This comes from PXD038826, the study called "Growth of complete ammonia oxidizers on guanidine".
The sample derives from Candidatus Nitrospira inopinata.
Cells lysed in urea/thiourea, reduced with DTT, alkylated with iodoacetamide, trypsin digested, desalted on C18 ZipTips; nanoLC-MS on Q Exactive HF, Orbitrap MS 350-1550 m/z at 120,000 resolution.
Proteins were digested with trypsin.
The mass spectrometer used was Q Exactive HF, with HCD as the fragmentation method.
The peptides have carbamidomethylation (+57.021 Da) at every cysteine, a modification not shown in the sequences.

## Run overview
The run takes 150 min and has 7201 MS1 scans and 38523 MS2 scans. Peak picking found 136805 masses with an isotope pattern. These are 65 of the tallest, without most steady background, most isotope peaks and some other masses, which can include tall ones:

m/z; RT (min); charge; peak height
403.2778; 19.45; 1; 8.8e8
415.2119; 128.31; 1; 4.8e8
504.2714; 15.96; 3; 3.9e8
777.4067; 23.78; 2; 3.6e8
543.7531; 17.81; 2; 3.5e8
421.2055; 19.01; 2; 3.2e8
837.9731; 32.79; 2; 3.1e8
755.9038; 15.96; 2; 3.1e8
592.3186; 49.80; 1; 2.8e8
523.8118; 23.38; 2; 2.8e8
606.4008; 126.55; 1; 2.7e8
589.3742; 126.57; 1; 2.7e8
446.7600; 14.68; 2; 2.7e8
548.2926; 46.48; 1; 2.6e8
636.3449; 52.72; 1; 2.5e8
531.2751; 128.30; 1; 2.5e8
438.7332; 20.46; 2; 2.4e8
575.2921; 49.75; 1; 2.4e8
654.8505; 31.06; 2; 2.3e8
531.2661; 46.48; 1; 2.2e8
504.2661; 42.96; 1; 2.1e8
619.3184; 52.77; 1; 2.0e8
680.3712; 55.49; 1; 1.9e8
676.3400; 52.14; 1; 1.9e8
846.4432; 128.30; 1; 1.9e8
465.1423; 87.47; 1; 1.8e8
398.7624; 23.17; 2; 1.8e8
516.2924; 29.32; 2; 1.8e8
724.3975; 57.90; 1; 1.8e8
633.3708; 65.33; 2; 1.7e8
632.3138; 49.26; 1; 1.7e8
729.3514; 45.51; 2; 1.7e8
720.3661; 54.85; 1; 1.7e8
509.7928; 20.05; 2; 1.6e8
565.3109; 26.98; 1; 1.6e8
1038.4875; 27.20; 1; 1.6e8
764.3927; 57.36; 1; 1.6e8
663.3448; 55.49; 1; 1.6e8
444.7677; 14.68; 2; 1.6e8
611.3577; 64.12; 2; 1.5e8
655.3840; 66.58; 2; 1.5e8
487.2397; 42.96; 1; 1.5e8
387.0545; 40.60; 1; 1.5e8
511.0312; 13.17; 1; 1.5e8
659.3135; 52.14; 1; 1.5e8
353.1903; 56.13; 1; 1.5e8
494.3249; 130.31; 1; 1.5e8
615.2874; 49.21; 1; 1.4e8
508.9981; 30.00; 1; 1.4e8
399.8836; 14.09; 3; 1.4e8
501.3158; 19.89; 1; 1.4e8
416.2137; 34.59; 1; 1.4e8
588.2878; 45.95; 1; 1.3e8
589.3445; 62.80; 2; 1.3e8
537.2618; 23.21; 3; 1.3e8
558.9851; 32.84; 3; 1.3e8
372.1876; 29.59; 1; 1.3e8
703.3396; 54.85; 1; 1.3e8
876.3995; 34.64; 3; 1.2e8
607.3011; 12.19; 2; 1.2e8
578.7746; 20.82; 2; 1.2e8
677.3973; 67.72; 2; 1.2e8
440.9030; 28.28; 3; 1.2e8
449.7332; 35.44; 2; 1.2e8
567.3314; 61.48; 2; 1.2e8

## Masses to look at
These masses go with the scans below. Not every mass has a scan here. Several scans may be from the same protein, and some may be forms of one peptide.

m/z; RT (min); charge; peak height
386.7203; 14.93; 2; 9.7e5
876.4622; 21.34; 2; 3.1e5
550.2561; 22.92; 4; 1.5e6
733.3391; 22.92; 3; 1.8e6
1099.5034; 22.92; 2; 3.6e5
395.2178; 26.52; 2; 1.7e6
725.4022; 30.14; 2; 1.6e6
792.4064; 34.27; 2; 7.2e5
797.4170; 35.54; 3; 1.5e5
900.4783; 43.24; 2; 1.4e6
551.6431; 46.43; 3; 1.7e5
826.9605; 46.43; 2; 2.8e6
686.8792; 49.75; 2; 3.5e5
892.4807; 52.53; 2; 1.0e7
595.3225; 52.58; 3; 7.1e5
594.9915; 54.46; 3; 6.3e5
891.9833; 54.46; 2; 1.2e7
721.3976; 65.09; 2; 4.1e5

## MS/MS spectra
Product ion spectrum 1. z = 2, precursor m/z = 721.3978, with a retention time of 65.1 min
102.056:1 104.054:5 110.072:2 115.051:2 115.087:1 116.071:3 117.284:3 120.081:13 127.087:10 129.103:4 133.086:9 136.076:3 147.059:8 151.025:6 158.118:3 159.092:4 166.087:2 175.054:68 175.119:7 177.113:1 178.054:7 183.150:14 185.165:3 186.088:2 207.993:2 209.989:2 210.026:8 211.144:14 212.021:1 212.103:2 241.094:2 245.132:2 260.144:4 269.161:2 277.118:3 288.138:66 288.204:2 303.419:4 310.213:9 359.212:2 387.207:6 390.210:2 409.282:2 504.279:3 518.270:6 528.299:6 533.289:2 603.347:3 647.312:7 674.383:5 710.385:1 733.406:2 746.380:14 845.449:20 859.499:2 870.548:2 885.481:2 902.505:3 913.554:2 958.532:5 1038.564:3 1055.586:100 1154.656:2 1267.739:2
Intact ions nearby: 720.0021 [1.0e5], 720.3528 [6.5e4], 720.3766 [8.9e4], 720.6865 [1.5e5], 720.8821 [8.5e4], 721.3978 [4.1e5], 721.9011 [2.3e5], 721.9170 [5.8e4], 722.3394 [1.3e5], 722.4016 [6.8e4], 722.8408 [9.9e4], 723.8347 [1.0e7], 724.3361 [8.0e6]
Marked peaks: 102.056 is Imm-E, 104.054 is Imm-M, 147.059 is a1, 175.054 is b1, 175.119 is y1, 183.150 is internal PI-CO, 211.144 is internal PI, 260.144 is a2, 288.138 is b2, 310.213 is internal LVP, 359.212 is a3, 387.207 is b3, 390.210 is y3, 409.282 is internal VPIV, 518.270 is y4, 528.299 is y9 2+, 647.312 is y5, 746.380 is y6, 845.449 is y7, 958.532 is y8, 1038.564 is y9-NH3, 1055.586 is y9, 1154.656 is y10, 1267.739 is y11
Top candidate: (+43.01)-MLVPIVVEQTNR
How sure: 0.90
From: ATP-dependent Clp protease proteolytic subunit (clpP, A0A0S4KRV9, Candidatus Nitrospira)

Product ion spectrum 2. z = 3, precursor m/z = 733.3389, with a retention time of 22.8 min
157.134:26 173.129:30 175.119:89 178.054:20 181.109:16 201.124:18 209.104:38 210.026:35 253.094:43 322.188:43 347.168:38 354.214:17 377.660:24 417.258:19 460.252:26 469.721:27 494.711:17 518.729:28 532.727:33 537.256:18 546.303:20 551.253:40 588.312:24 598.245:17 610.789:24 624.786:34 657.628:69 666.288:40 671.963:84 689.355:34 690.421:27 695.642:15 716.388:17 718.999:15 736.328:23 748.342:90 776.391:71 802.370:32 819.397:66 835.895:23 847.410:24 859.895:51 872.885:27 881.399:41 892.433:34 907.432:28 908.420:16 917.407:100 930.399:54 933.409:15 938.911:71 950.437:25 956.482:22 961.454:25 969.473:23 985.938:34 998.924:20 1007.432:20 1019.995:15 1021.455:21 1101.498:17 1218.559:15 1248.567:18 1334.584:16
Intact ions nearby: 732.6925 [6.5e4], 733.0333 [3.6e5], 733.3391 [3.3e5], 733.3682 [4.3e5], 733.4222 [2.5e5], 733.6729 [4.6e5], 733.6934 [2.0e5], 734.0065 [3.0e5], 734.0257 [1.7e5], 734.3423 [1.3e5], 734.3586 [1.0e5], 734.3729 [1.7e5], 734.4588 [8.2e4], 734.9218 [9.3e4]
Marked peaks: 157.134 is a2, 175.119 is y1, 322.188 is b3, 417.258 is y3, 469.721 is b8 2+, 546.303 is y4, 551.253 is b9 2+, 624.786 is b10 2+, 671.963 is y16 3+, 695.642 is y17 3+, 802.370 is y7-NH3, 819.397 is y7, 872.885 is y14-NH3 2+, 881.399 is y14 2+, 930.399 is y15-NH3 2+, 933.409 is y8-NH3, 938.911 is y15 2+, 950.437 is y8, 998.924 is y16-NH3 2+, 1101.498 is b9, 1248.567 is b10
Top candidate: IAHDTERDYFMSGEEAK(+43.01)R
How sure: 0.90
From: ATP-dependent Clp protease proteolytic subunit (clpP, A0A0S4KRV9, Candidatus Nitrospira)

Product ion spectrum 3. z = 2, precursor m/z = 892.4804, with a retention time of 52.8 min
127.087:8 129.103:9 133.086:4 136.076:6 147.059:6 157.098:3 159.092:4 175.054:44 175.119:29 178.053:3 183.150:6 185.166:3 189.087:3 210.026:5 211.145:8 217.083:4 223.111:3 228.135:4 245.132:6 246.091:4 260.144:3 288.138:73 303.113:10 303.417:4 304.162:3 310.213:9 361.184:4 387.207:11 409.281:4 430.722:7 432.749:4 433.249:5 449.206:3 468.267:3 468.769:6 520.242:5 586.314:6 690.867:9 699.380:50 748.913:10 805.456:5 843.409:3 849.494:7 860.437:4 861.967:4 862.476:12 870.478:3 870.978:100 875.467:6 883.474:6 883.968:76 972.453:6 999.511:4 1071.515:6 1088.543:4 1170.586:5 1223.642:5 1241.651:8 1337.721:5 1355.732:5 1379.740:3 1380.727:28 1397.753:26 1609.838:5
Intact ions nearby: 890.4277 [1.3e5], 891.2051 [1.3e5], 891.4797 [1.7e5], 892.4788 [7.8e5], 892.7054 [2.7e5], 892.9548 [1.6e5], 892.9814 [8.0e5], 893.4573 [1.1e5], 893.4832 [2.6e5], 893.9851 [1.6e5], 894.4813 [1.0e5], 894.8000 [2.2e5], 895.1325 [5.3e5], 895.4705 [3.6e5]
Relative to scan 1, this peptide measures about 342.17 Da heavier. Recurring here: that scan's b1, b2, b3 and y1. Shifted by that mass, divided by the ion's charge: scan 1's y4 to 860.437 (y7 here), y6 to 1088.543 (y9 here), y9 to 1397.753 (y12 here), y9 2+ to 699.380 (y12 2+ here).
Marked peaks: 147.059 is a1, 175.054 is b1, 175.119 is y1, 183.150 is internal PI-CO, 211.145 is internal PI, 260.144 is a2, 288.138 is b2, 304.162 is y2, 310.213 is internal LVP, 361.184 is y3, 387.207 is b3, 409.281 is internal VPIV, 430.722 is y7 2+, 690.867 is y12-NH3 2+, 699.380 is y12 2+, 748.913 is y13 2+, 805.456 is y14 2+, 843.409 is y7-NH3, 860.437 is y7, 883.474 is prec-H2O 2+, 883.968 is prec-NH3 2+, 972.453 is y8-NH3, 1071.515 is y9-NH3, 1088.543 is y9, 1170.586 is y10-NH3, 1379.740 is y12-H2O, 1380.727 is y12-NH3, 1397.753 is y12, 1609.838 is b14
Top candidate: (+43.01)-MLVPIVVEQTNRGER
How sure: 0.90
From: ATP-dependent Clp protease proteolytic subunit (clpP, A0A0S4KRV9, Candidatus Nitrospira)

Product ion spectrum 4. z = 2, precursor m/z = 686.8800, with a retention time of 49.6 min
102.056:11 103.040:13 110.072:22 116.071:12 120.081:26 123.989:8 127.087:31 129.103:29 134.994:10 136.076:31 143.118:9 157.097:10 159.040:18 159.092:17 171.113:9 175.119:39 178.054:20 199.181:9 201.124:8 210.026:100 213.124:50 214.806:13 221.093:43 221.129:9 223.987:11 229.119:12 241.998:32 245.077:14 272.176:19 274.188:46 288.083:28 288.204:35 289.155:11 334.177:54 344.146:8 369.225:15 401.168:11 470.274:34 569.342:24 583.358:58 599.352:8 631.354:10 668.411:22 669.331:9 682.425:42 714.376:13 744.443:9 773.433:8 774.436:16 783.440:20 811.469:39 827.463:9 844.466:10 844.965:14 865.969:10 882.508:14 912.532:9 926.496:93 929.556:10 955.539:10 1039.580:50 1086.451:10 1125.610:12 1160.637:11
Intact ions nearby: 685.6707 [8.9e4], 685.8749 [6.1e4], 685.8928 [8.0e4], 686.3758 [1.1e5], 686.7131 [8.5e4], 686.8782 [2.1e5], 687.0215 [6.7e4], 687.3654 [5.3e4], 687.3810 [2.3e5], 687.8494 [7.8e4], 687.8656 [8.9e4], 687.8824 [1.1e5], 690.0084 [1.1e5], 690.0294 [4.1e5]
Marked peaks: 102.056 is Imm-E, 116.071 is y1, 136.076 is Imm-Y, 213.124 is y2, 221.093 is b2, 334.177 is b3, 344.146 is internal DEV, 369.225 is y3, 470.274 is y4, 583.358 is y5, 682.425 is y6, 811.469 is y7, 926.496 is y8, 1039.580 is y9, 1160.637 is b10
Top candidate: YGIIDEVITRPP
How sure: 0.99
From: ATP-dependent Clp protease proteolytic subunit (clpP, A0A0S4KRV9, Candidatus Nitrospira)

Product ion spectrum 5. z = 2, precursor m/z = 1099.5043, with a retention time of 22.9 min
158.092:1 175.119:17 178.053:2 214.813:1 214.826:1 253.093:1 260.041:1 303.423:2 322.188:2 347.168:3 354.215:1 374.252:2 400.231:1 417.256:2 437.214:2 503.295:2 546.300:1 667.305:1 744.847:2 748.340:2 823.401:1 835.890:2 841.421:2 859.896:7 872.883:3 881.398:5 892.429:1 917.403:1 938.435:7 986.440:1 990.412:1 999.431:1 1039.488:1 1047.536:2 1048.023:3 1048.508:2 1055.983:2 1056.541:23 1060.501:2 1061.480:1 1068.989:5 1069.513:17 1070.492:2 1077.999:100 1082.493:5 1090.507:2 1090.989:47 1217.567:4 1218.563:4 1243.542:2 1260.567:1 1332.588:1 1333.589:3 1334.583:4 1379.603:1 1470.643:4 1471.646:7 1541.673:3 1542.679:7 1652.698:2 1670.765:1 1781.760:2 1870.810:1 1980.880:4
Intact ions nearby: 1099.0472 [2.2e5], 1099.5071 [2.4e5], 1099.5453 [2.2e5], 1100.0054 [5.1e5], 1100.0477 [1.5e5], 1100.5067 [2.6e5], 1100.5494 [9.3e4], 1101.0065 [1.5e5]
Same neutral mass as scan 2, in a different charge state and at about the same time. Shared peaks include scan 2's b3, y1, y3, y4 and y14 2+.
Marked peaks: 158.092 is y1-NH3, 175.119 is y1, 322.188 is b3, 400.231 is y3-NH3, 417.256 is y3, 437.214 is b4, 546.300 is y4, 667.305 is b6, 823.401 is b7, 872.883 is y14-NH3 2+, 881.398 is y14 2+, 938.435 is b8, 1090.507 is prec-H2O 2+, 1090.989 is prec-NH3 2+, 1243.542 is y10-NH3, 1260.567 is y10, 1379.603 is b11, 1652.698 is b14, 1781.760 is b15
Top candidate: IAHDTERDYFMSGEEAK(+43.01)R
How sure: 0.85
Alternative assignments: something else (confidence 0.15)
From: ATP-dependent Clp protease proteolytic subunit (clpP, A0A0S4KRV9, Candidatus Nitrospira)

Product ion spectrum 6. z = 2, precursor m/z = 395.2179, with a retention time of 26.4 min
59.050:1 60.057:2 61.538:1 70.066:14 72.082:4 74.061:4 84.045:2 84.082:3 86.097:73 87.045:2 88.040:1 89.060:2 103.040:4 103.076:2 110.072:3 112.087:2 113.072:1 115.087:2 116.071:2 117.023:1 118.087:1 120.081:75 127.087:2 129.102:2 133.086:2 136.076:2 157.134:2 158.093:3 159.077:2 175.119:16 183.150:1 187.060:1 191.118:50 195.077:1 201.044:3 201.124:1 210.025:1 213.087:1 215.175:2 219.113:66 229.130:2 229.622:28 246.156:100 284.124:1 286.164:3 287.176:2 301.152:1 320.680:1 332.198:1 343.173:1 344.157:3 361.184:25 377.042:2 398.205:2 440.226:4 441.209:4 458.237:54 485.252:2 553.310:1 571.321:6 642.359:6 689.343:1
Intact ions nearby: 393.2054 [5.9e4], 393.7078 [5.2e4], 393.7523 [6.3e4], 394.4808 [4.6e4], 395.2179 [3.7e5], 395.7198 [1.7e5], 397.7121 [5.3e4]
Marked peaks: 70.066 is Imm-P, 86.097 is Imm-L/I, 112.087 is Imm-R-NH3, 120.081 is Imm-F, 158.093 is y1-NH3, 175.119 is y1, 191.118 is a2, 213.087 is internal PN(+0.98), 219.113 is b2, 229.130 is y2-NH3, 229.622 is y4 2+, 246.156 is y2, 284.124 is internal PN(+0.98)A, 286.164 is y5 2+, 332.198 is b3, 343.173 is y3-H2O, 344.157 is y3-NH3, 361.184 is y3, 440.226 is y4-H2O, 441.209 is y4-NH3, 458.237 is y4, 571.321 is y5, 642.359 is y6
Top candidate: FALPN(+0.98)AR
How sure: 0.99
From: ATP-dependent Clp protease proteolytic subunit (clpP, A0A0S4KRV9, Candidatus Nitrospira)

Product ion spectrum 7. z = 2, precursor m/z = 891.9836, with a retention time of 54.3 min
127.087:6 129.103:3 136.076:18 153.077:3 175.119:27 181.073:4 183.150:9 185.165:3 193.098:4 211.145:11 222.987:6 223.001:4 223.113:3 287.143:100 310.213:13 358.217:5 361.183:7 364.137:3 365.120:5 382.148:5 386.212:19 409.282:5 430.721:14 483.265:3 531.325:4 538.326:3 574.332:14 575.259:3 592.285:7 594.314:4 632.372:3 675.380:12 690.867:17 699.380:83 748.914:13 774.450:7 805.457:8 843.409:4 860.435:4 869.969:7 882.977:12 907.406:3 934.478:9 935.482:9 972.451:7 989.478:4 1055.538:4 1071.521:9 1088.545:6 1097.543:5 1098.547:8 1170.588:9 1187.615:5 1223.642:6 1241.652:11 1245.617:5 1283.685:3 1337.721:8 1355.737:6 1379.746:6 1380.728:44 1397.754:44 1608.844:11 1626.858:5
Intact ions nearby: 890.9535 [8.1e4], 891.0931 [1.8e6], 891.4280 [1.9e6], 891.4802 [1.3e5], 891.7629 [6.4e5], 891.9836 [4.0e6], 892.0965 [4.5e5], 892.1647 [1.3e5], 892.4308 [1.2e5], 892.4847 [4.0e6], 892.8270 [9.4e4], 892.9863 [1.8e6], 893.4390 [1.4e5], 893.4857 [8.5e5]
Compared with scan 3, the neutral mass is about 0.99 Da lighter. The peaks in common include scan 3's y3, y7, y7 2+, y9, y12, y12 2+, y13 2+ and y14 2+. Moved by the same mass: scan 3's b2 to 287.143, b3 to 386.212, b14 to 1608.844.
Marked peaks: 175.119 is y1, 183.150 is internal PI-CO, 211.145 is internal PI, 287.143 is b2, 310.213 is internal LVP, 358.217 is a3, 361.183 is y3, 386.212 is b3, 409.282 is internal VPIV, 430.721 is y7 2+, 483.265 is b4, 538.326 is internal PIVVE, 594.314 is y10 2+, 690.867 is y12-NH3 2+, 699.380 is y12 2+, 748.914 is y13 2+, 805.457 is y14 2+, 843.409 is y7-NH3, 860.435 is y7, 882.977 is prec-H2O 2+, 972.451 is y8-NH3, 989.478 is y8, 1071.521 is y9-NH3, 1088.545 is y9, 1170.588 is y10-NH3, 1187.615 is y10, 1283.685 is y11-NH3, 1379.746 is y12-H2O, 1380.728 is y12-NH3, 1397.754 is y12, 1608.844 is b14
Top candidate: (+42.01)-MLVPIVVEQTNRGER
How sure: 0.99
From: ATP-dependent Clp protease proteolytic subunit (clpP, A0A0S4KRV9, Candidatus Nitrospira)

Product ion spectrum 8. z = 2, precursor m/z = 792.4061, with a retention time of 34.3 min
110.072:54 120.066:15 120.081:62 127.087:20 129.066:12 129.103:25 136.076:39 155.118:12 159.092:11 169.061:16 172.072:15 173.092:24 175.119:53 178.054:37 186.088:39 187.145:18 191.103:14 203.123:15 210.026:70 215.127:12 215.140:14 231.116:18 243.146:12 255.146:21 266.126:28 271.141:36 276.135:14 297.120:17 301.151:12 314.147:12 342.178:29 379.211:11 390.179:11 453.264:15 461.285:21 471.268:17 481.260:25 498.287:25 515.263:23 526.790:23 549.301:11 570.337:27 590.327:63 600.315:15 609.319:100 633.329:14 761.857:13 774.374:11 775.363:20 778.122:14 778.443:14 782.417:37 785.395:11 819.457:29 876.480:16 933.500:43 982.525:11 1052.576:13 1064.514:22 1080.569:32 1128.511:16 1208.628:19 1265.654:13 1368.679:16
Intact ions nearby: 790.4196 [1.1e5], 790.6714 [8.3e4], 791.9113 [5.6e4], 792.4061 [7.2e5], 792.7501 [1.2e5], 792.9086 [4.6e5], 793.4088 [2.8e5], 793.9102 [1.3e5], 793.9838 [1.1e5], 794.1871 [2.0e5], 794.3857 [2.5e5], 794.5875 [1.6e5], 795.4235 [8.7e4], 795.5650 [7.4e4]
Marked peaks: 110.072 is Imm-H, 120.066 is y1, 120.081 is Imm-F, 173.092 is y2-H2O, 191.103 is y2, 203.123 is a2, 231.116 is b2, 301.151 is y3-H2O, 314.147 is internal QGQ, 379.211 is internal IHQ, 390.179 is internal GGFQ, 453.264 is a4, 481.260 is b4, 600.315 is internal PLGGFQ, 609.319 is b5, 633.329 is b12 2+, 819.457 is b7, 876.480 is b8, 933.500 is b9, 1052.576 is a10, 1080.569 is b10, 1208.628 is b11, 1265.654 is b12
Top candidate: VMIHQPLGGFQGQAT
How sure: 0.99
From: ATP-dependent Clp protease proteolytic subunit (clpP, A0A0S4KRV9, Candidatus Nitrospira)

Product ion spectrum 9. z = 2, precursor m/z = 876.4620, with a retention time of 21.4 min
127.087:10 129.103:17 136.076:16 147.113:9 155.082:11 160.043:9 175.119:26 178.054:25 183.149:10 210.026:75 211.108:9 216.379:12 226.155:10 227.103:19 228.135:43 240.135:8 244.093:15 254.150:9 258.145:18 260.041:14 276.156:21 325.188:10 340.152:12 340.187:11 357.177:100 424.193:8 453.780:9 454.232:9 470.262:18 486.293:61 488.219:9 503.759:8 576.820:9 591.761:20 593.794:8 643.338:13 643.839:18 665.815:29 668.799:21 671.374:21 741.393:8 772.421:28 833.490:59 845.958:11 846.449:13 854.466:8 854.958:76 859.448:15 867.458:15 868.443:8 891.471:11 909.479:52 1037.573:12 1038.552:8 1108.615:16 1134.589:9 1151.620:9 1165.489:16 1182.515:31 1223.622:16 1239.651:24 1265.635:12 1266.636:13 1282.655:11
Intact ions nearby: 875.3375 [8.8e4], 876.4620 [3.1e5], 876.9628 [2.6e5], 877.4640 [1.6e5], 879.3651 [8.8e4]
Marked peaks: 129.103 is y1-H2O, 147.113 is y1, 211.108 is b2-NH3, 228.135 is b2, 258.145 is y2-H2O, 276.156 is y2, 340.152 is b3-NH3, 340.187 is internal PIE, 357.177 is b3, 424.193 is internal HTGQ, 470.262 is b4, 486.293 is y4, 488.219 is internal NEIM, 671.374 is y6, 772.421 is y7, 867.458 is prec-H2O 2+, 891.471 is y8-H2O, 909.479 is y8, 1134.589 is y10-NH3, 1151.620 is y10, 1265.635 is y11-NH3, 1266.636 is b11, 1282.655 is y11
Top candidate: LNEIMAK(+43.01)HTGQPIEK
How sure: 0.70
Alternative assignments: something else (confidence 0.30)
From: ATP-dependent Clp protease proteolytic subunit (clpP, A0A0S4KRV9, Candidatus Nitrospira), if the peptide is right

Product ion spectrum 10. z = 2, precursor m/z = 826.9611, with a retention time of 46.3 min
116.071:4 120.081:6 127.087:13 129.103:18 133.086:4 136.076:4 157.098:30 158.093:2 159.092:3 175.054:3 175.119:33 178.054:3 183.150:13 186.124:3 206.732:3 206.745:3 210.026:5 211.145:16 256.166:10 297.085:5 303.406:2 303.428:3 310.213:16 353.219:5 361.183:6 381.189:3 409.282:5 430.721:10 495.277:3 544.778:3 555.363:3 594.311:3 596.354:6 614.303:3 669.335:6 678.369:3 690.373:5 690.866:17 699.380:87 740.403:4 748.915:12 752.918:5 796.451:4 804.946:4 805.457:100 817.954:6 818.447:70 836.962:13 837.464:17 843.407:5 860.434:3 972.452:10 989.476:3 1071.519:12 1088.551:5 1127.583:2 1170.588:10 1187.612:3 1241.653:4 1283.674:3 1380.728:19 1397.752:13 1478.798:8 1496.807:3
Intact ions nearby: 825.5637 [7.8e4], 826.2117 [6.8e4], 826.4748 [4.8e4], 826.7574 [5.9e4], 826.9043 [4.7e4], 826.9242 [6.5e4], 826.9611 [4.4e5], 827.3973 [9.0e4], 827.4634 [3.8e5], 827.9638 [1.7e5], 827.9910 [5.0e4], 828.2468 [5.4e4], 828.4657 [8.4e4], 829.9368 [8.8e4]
Relative to scan 3, this peptide measures about 131.04 Da lighter. The peaks in common include scan 3's y1, y3, y7, y7 2+, y9, y12, y12 2+ and y13 2+. Moved by the same mass: scan 3's b2 to 157.098 (b1 here), b3 to 256.166 (b2 here), b14 to 1478.798 (b13 here).
Marked peaks: 129.103 is a1, 157.098 is b1, 158.093 is y1-NH3, 175.119 is y1, 183.150 is internal PI-CO, 211.145 is internal PI, 256.166 is b2, 310.213 is internal VPI, 353.219 is b3, 361.183 is y3, 409.282 is internal VPIV, 430.721 is y7 2+, 544.778 is y9 2+, 594.311 is y10 2+, 614.303 is y5-NH3, 690.373 is y12-H2O 2+, 690.866 is y12-NH3 2+, 699.380 is y12 2+, 740.403 is y13-NH3 2+, 748.915 is y13 2+, 817.954 is prec-H2O 2+, 818.447 is prec-NH3 2+, 843.407 is y7-NH3, 860.434 is y7, 972.452 is y8-NH3, 989.476 is y8, 1071.519 is y9-NH3, 1088.551 is y9, 1170.588 is y10-NH3, 1187.612 is y10, 1283.674 is y11-NH3, 1380.728 is y12-NH3, 1397.752 is y12, 1478.798 is b13
Top candidate: (+43.01)-LVPIVVEQTNRGER
How sure: 0.90
From: ATP-dependent Clp protease proteolytic subunit (clpP, A0A0S4KRV9, Candidatus Nitrospira)

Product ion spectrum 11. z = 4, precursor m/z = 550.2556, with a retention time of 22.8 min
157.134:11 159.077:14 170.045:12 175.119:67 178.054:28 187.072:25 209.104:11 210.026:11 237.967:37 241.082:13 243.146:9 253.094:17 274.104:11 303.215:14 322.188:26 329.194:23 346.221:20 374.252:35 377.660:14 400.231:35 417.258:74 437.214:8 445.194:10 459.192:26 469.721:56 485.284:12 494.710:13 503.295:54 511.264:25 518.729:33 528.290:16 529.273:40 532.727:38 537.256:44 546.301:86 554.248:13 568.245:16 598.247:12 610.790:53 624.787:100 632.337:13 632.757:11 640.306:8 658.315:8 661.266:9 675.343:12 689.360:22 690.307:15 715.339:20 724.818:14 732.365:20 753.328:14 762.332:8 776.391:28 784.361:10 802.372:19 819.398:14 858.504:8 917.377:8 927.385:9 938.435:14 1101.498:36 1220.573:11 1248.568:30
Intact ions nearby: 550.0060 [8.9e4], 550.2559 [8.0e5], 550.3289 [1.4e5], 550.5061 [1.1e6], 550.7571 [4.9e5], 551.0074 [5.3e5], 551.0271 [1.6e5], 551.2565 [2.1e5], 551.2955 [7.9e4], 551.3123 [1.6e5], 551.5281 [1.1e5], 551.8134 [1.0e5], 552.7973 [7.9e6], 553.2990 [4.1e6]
The same neutral mass as scan 5, at another charge and at about the same time. Recurring here: that scan's b3, b4, b8, y1, y3 and y4.
Marked peaks: 157.134 is a2, 159.077 is internal GE-CO, 175.119 is y1, 187.072 is internal GE, 209.104 is internal AH, 243.146 is internal AK(+43.01), 253.094 is internal HD, 274.104 is internal SGE, 322.188 is b3, 329.194 is y2-NH3, 346.221 is y2, 400.231 is y3-NH3, 417.258 is y3, 437.214 is b4, 469.721 is b8 2+, 528.290 is y4-H2O, 529.273 is y4-NH3, 546.301 is y4, 554.248 is y13 3+, 624.787 is b10 2+, 658.315 is y5-NH3, 675.343 is y5, 690.307 is b11 2+, 715.339 is y6-NH3, 724.818 is b12-H2O 2+, 732.365 is y6, 753.328 is b13-H2O 2+, 762.332 is b13 2+, 802.372 is y7-NH3, 819.398 is y7, 938.435 is b8, 1101.498 is b9, 1220.573 is a10, 1248.568 is b10
Top candidate: IAHDTERDYFMSGEEAK(+43.01)R
How sure: 0.90
From: ATP-dependent Clp protease proteolytic subunit (clpP, A0A0S4KRV9, Candidatus Nitrospira)

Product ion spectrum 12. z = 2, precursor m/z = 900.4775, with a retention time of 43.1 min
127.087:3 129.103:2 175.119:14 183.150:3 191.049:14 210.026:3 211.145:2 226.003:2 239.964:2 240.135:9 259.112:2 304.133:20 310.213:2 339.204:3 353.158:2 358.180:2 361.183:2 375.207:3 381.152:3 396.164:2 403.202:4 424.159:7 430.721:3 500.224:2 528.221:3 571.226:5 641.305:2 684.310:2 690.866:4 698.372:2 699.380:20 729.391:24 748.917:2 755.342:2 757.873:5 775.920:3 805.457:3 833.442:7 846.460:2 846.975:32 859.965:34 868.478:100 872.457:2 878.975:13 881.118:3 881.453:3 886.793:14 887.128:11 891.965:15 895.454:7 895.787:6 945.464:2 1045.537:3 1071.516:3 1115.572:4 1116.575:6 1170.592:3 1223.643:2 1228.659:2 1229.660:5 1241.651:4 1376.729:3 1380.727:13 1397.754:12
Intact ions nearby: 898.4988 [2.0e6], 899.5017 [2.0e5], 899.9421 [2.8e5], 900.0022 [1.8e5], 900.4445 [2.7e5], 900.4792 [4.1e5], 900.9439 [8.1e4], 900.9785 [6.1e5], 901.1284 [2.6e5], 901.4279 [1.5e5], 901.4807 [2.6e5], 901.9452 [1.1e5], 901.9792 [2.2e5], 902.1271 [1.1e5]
Marked peaks: 175.119 is y1, 191.049 is b1, 240.135 is b2-CH4SO, 304.133 is b2, 310.213 is internal LVP, 339.204 is b3-CH4SO, 361.183 is y3, 375.207 is a3, 403.202 is b3, 430.721 is y7 2+, 690.866 is y12-NH3 2+, 699.380 is y12 2+, 748.917 is y13 2+, 805.457 is y14 2+, 868.478 is prec-CH4SO 2+, 891.965 is prec-NH3 2+, 1071.516 is y9-NH3, 1170.592 is y10-NH3, 1380.727 is y12-NH3, 1397.754 is y12
Top candidate: (+43.01)-M(+15.99)LVPIVVEQTNRGER
How sure: 0.40
Alternative assignments: something else (confidence 0.60)
From: ATP-dependent Clp protease proteolytic subunit (clpP, A0A0S4KRV9, Candidatus Nitrospira), if the peptide is right

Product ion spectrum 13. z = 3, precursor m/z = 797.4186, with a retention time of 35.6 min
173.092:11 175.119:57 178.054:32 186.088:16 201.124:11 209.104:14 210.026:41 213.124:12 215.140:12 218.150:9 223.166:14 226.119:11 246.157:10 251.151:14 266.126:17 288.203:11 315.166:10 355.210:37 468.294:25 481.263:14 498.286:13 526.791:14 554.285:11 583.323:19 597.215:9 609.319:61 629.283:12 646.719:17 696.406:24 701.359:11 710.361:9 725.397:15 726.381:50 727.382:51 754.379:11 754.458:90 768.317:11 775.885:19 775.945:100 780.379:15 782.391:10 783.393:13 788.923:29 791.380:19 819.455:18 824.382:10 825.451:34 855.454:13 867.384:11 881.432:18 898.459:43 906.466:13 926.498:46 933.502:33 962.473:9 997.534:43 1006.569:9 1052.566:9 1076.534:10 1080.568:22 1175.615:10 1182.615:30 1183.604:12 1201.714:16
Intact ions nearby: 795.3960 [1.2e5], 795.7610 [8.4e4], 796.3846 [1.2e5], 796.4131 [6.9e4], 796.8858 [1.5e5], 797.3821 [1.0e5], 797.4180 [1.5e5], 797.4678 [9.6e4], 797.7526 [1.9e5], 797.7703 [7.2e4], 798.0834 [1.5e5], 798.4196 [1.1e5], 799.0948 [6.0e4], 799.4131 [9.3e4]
Relative to scan 8, the neutral mass is about 806.44 Da heavier. The peaks in common include scan 8's b4, b5, b7, b9 and b10. Shifted by that mass: that scan's y1 to 926.498 (y8 here), y2 to 997.534 (y9 here).
Marked peaks: 201.124 is y2-NH3, 218.150 is y2, 355.210 is y3, 468.294 is y4, 481.263 is b4, 583.323 is y5, 609.319 is b5, 696.406 is y6, 783.393 is b15 2+, 819.455 is b7, 825.451 is y7, 926.498 is y8, 933.502 is b9, 997.534 is y9, 1080.568 is b10, 1182.615 is y11
Top candidate: VMIHQPLGGFQGQATEIDIHAK
How sure: 0.99
From: ATP-dependent Clp protease proteolytic subunit (clpP, A0A0S4KRV9, Candidatus Nitrospira)

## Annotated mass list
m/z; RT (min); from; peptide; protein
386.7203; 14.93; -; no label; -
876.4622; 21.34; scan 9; LNEIMAK(+43.01)HTGQPIEK (uncertain); clpP, if the peptide is right
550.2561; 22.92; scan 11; IAHDTERDYFMSGEEAK(+43.01)R; clpP
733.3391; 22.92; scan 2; IAHDTERDYFMSGEEAK(+43.01)R; clpP
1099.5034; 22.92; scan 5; IAHDTERDYFMSGEEAK(+43.01)R; clpP
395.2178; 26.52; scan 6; FALPN(+0.98)AR; clpP
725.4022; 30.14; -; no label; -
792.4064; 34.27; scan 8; VMIHQPLGGFQGQAT; clpP
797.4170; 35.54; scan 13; VMIHQPLGGFQGQATEIDIHAK; clpP
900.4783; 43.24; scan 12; (+43.01)-M(+15.99)LVPIVVEQTNRGER (only a guess); clpP, if the peptide is right
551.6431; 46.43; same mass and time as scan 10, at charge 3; (+43.01)-LVPIVVEQTNRGER; clpP
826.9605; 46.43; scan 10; (+43.01)-LVPIVVEQTNRGER; clpP
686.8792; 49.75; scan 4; YGIIDEVITRPP; clpP
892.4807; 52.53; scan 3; (+43.01)-MLVPIVVEQTNRGER; clpP
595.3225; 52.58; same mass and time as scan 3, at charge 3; (+43.01)-MLVPIVVEQTNRGER; clpP
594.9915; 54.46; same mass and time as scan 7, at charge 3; (+42.01)-MLVPIVVEQTNRGER; clpP
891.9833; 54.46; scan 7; (+42.01)-MLVPIVVEQTNRGER; clpP
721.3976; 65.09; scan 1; (+43.01)-MLVPIVVEQTNR; clpP

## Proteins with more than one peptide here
- Scans 1, 2, 3, 4, 5, 6, 7, 8, 10, 11 and 13: 8 peptides of ATP-dependent Clp protease proteolytic subunit (clpP, A0A0S4KRV9, Candidatus Nitrospira). These scans cover residues 1-15, 112-140 and 164-193 of its 210 residues. Scans 9 and 12 may belong here too.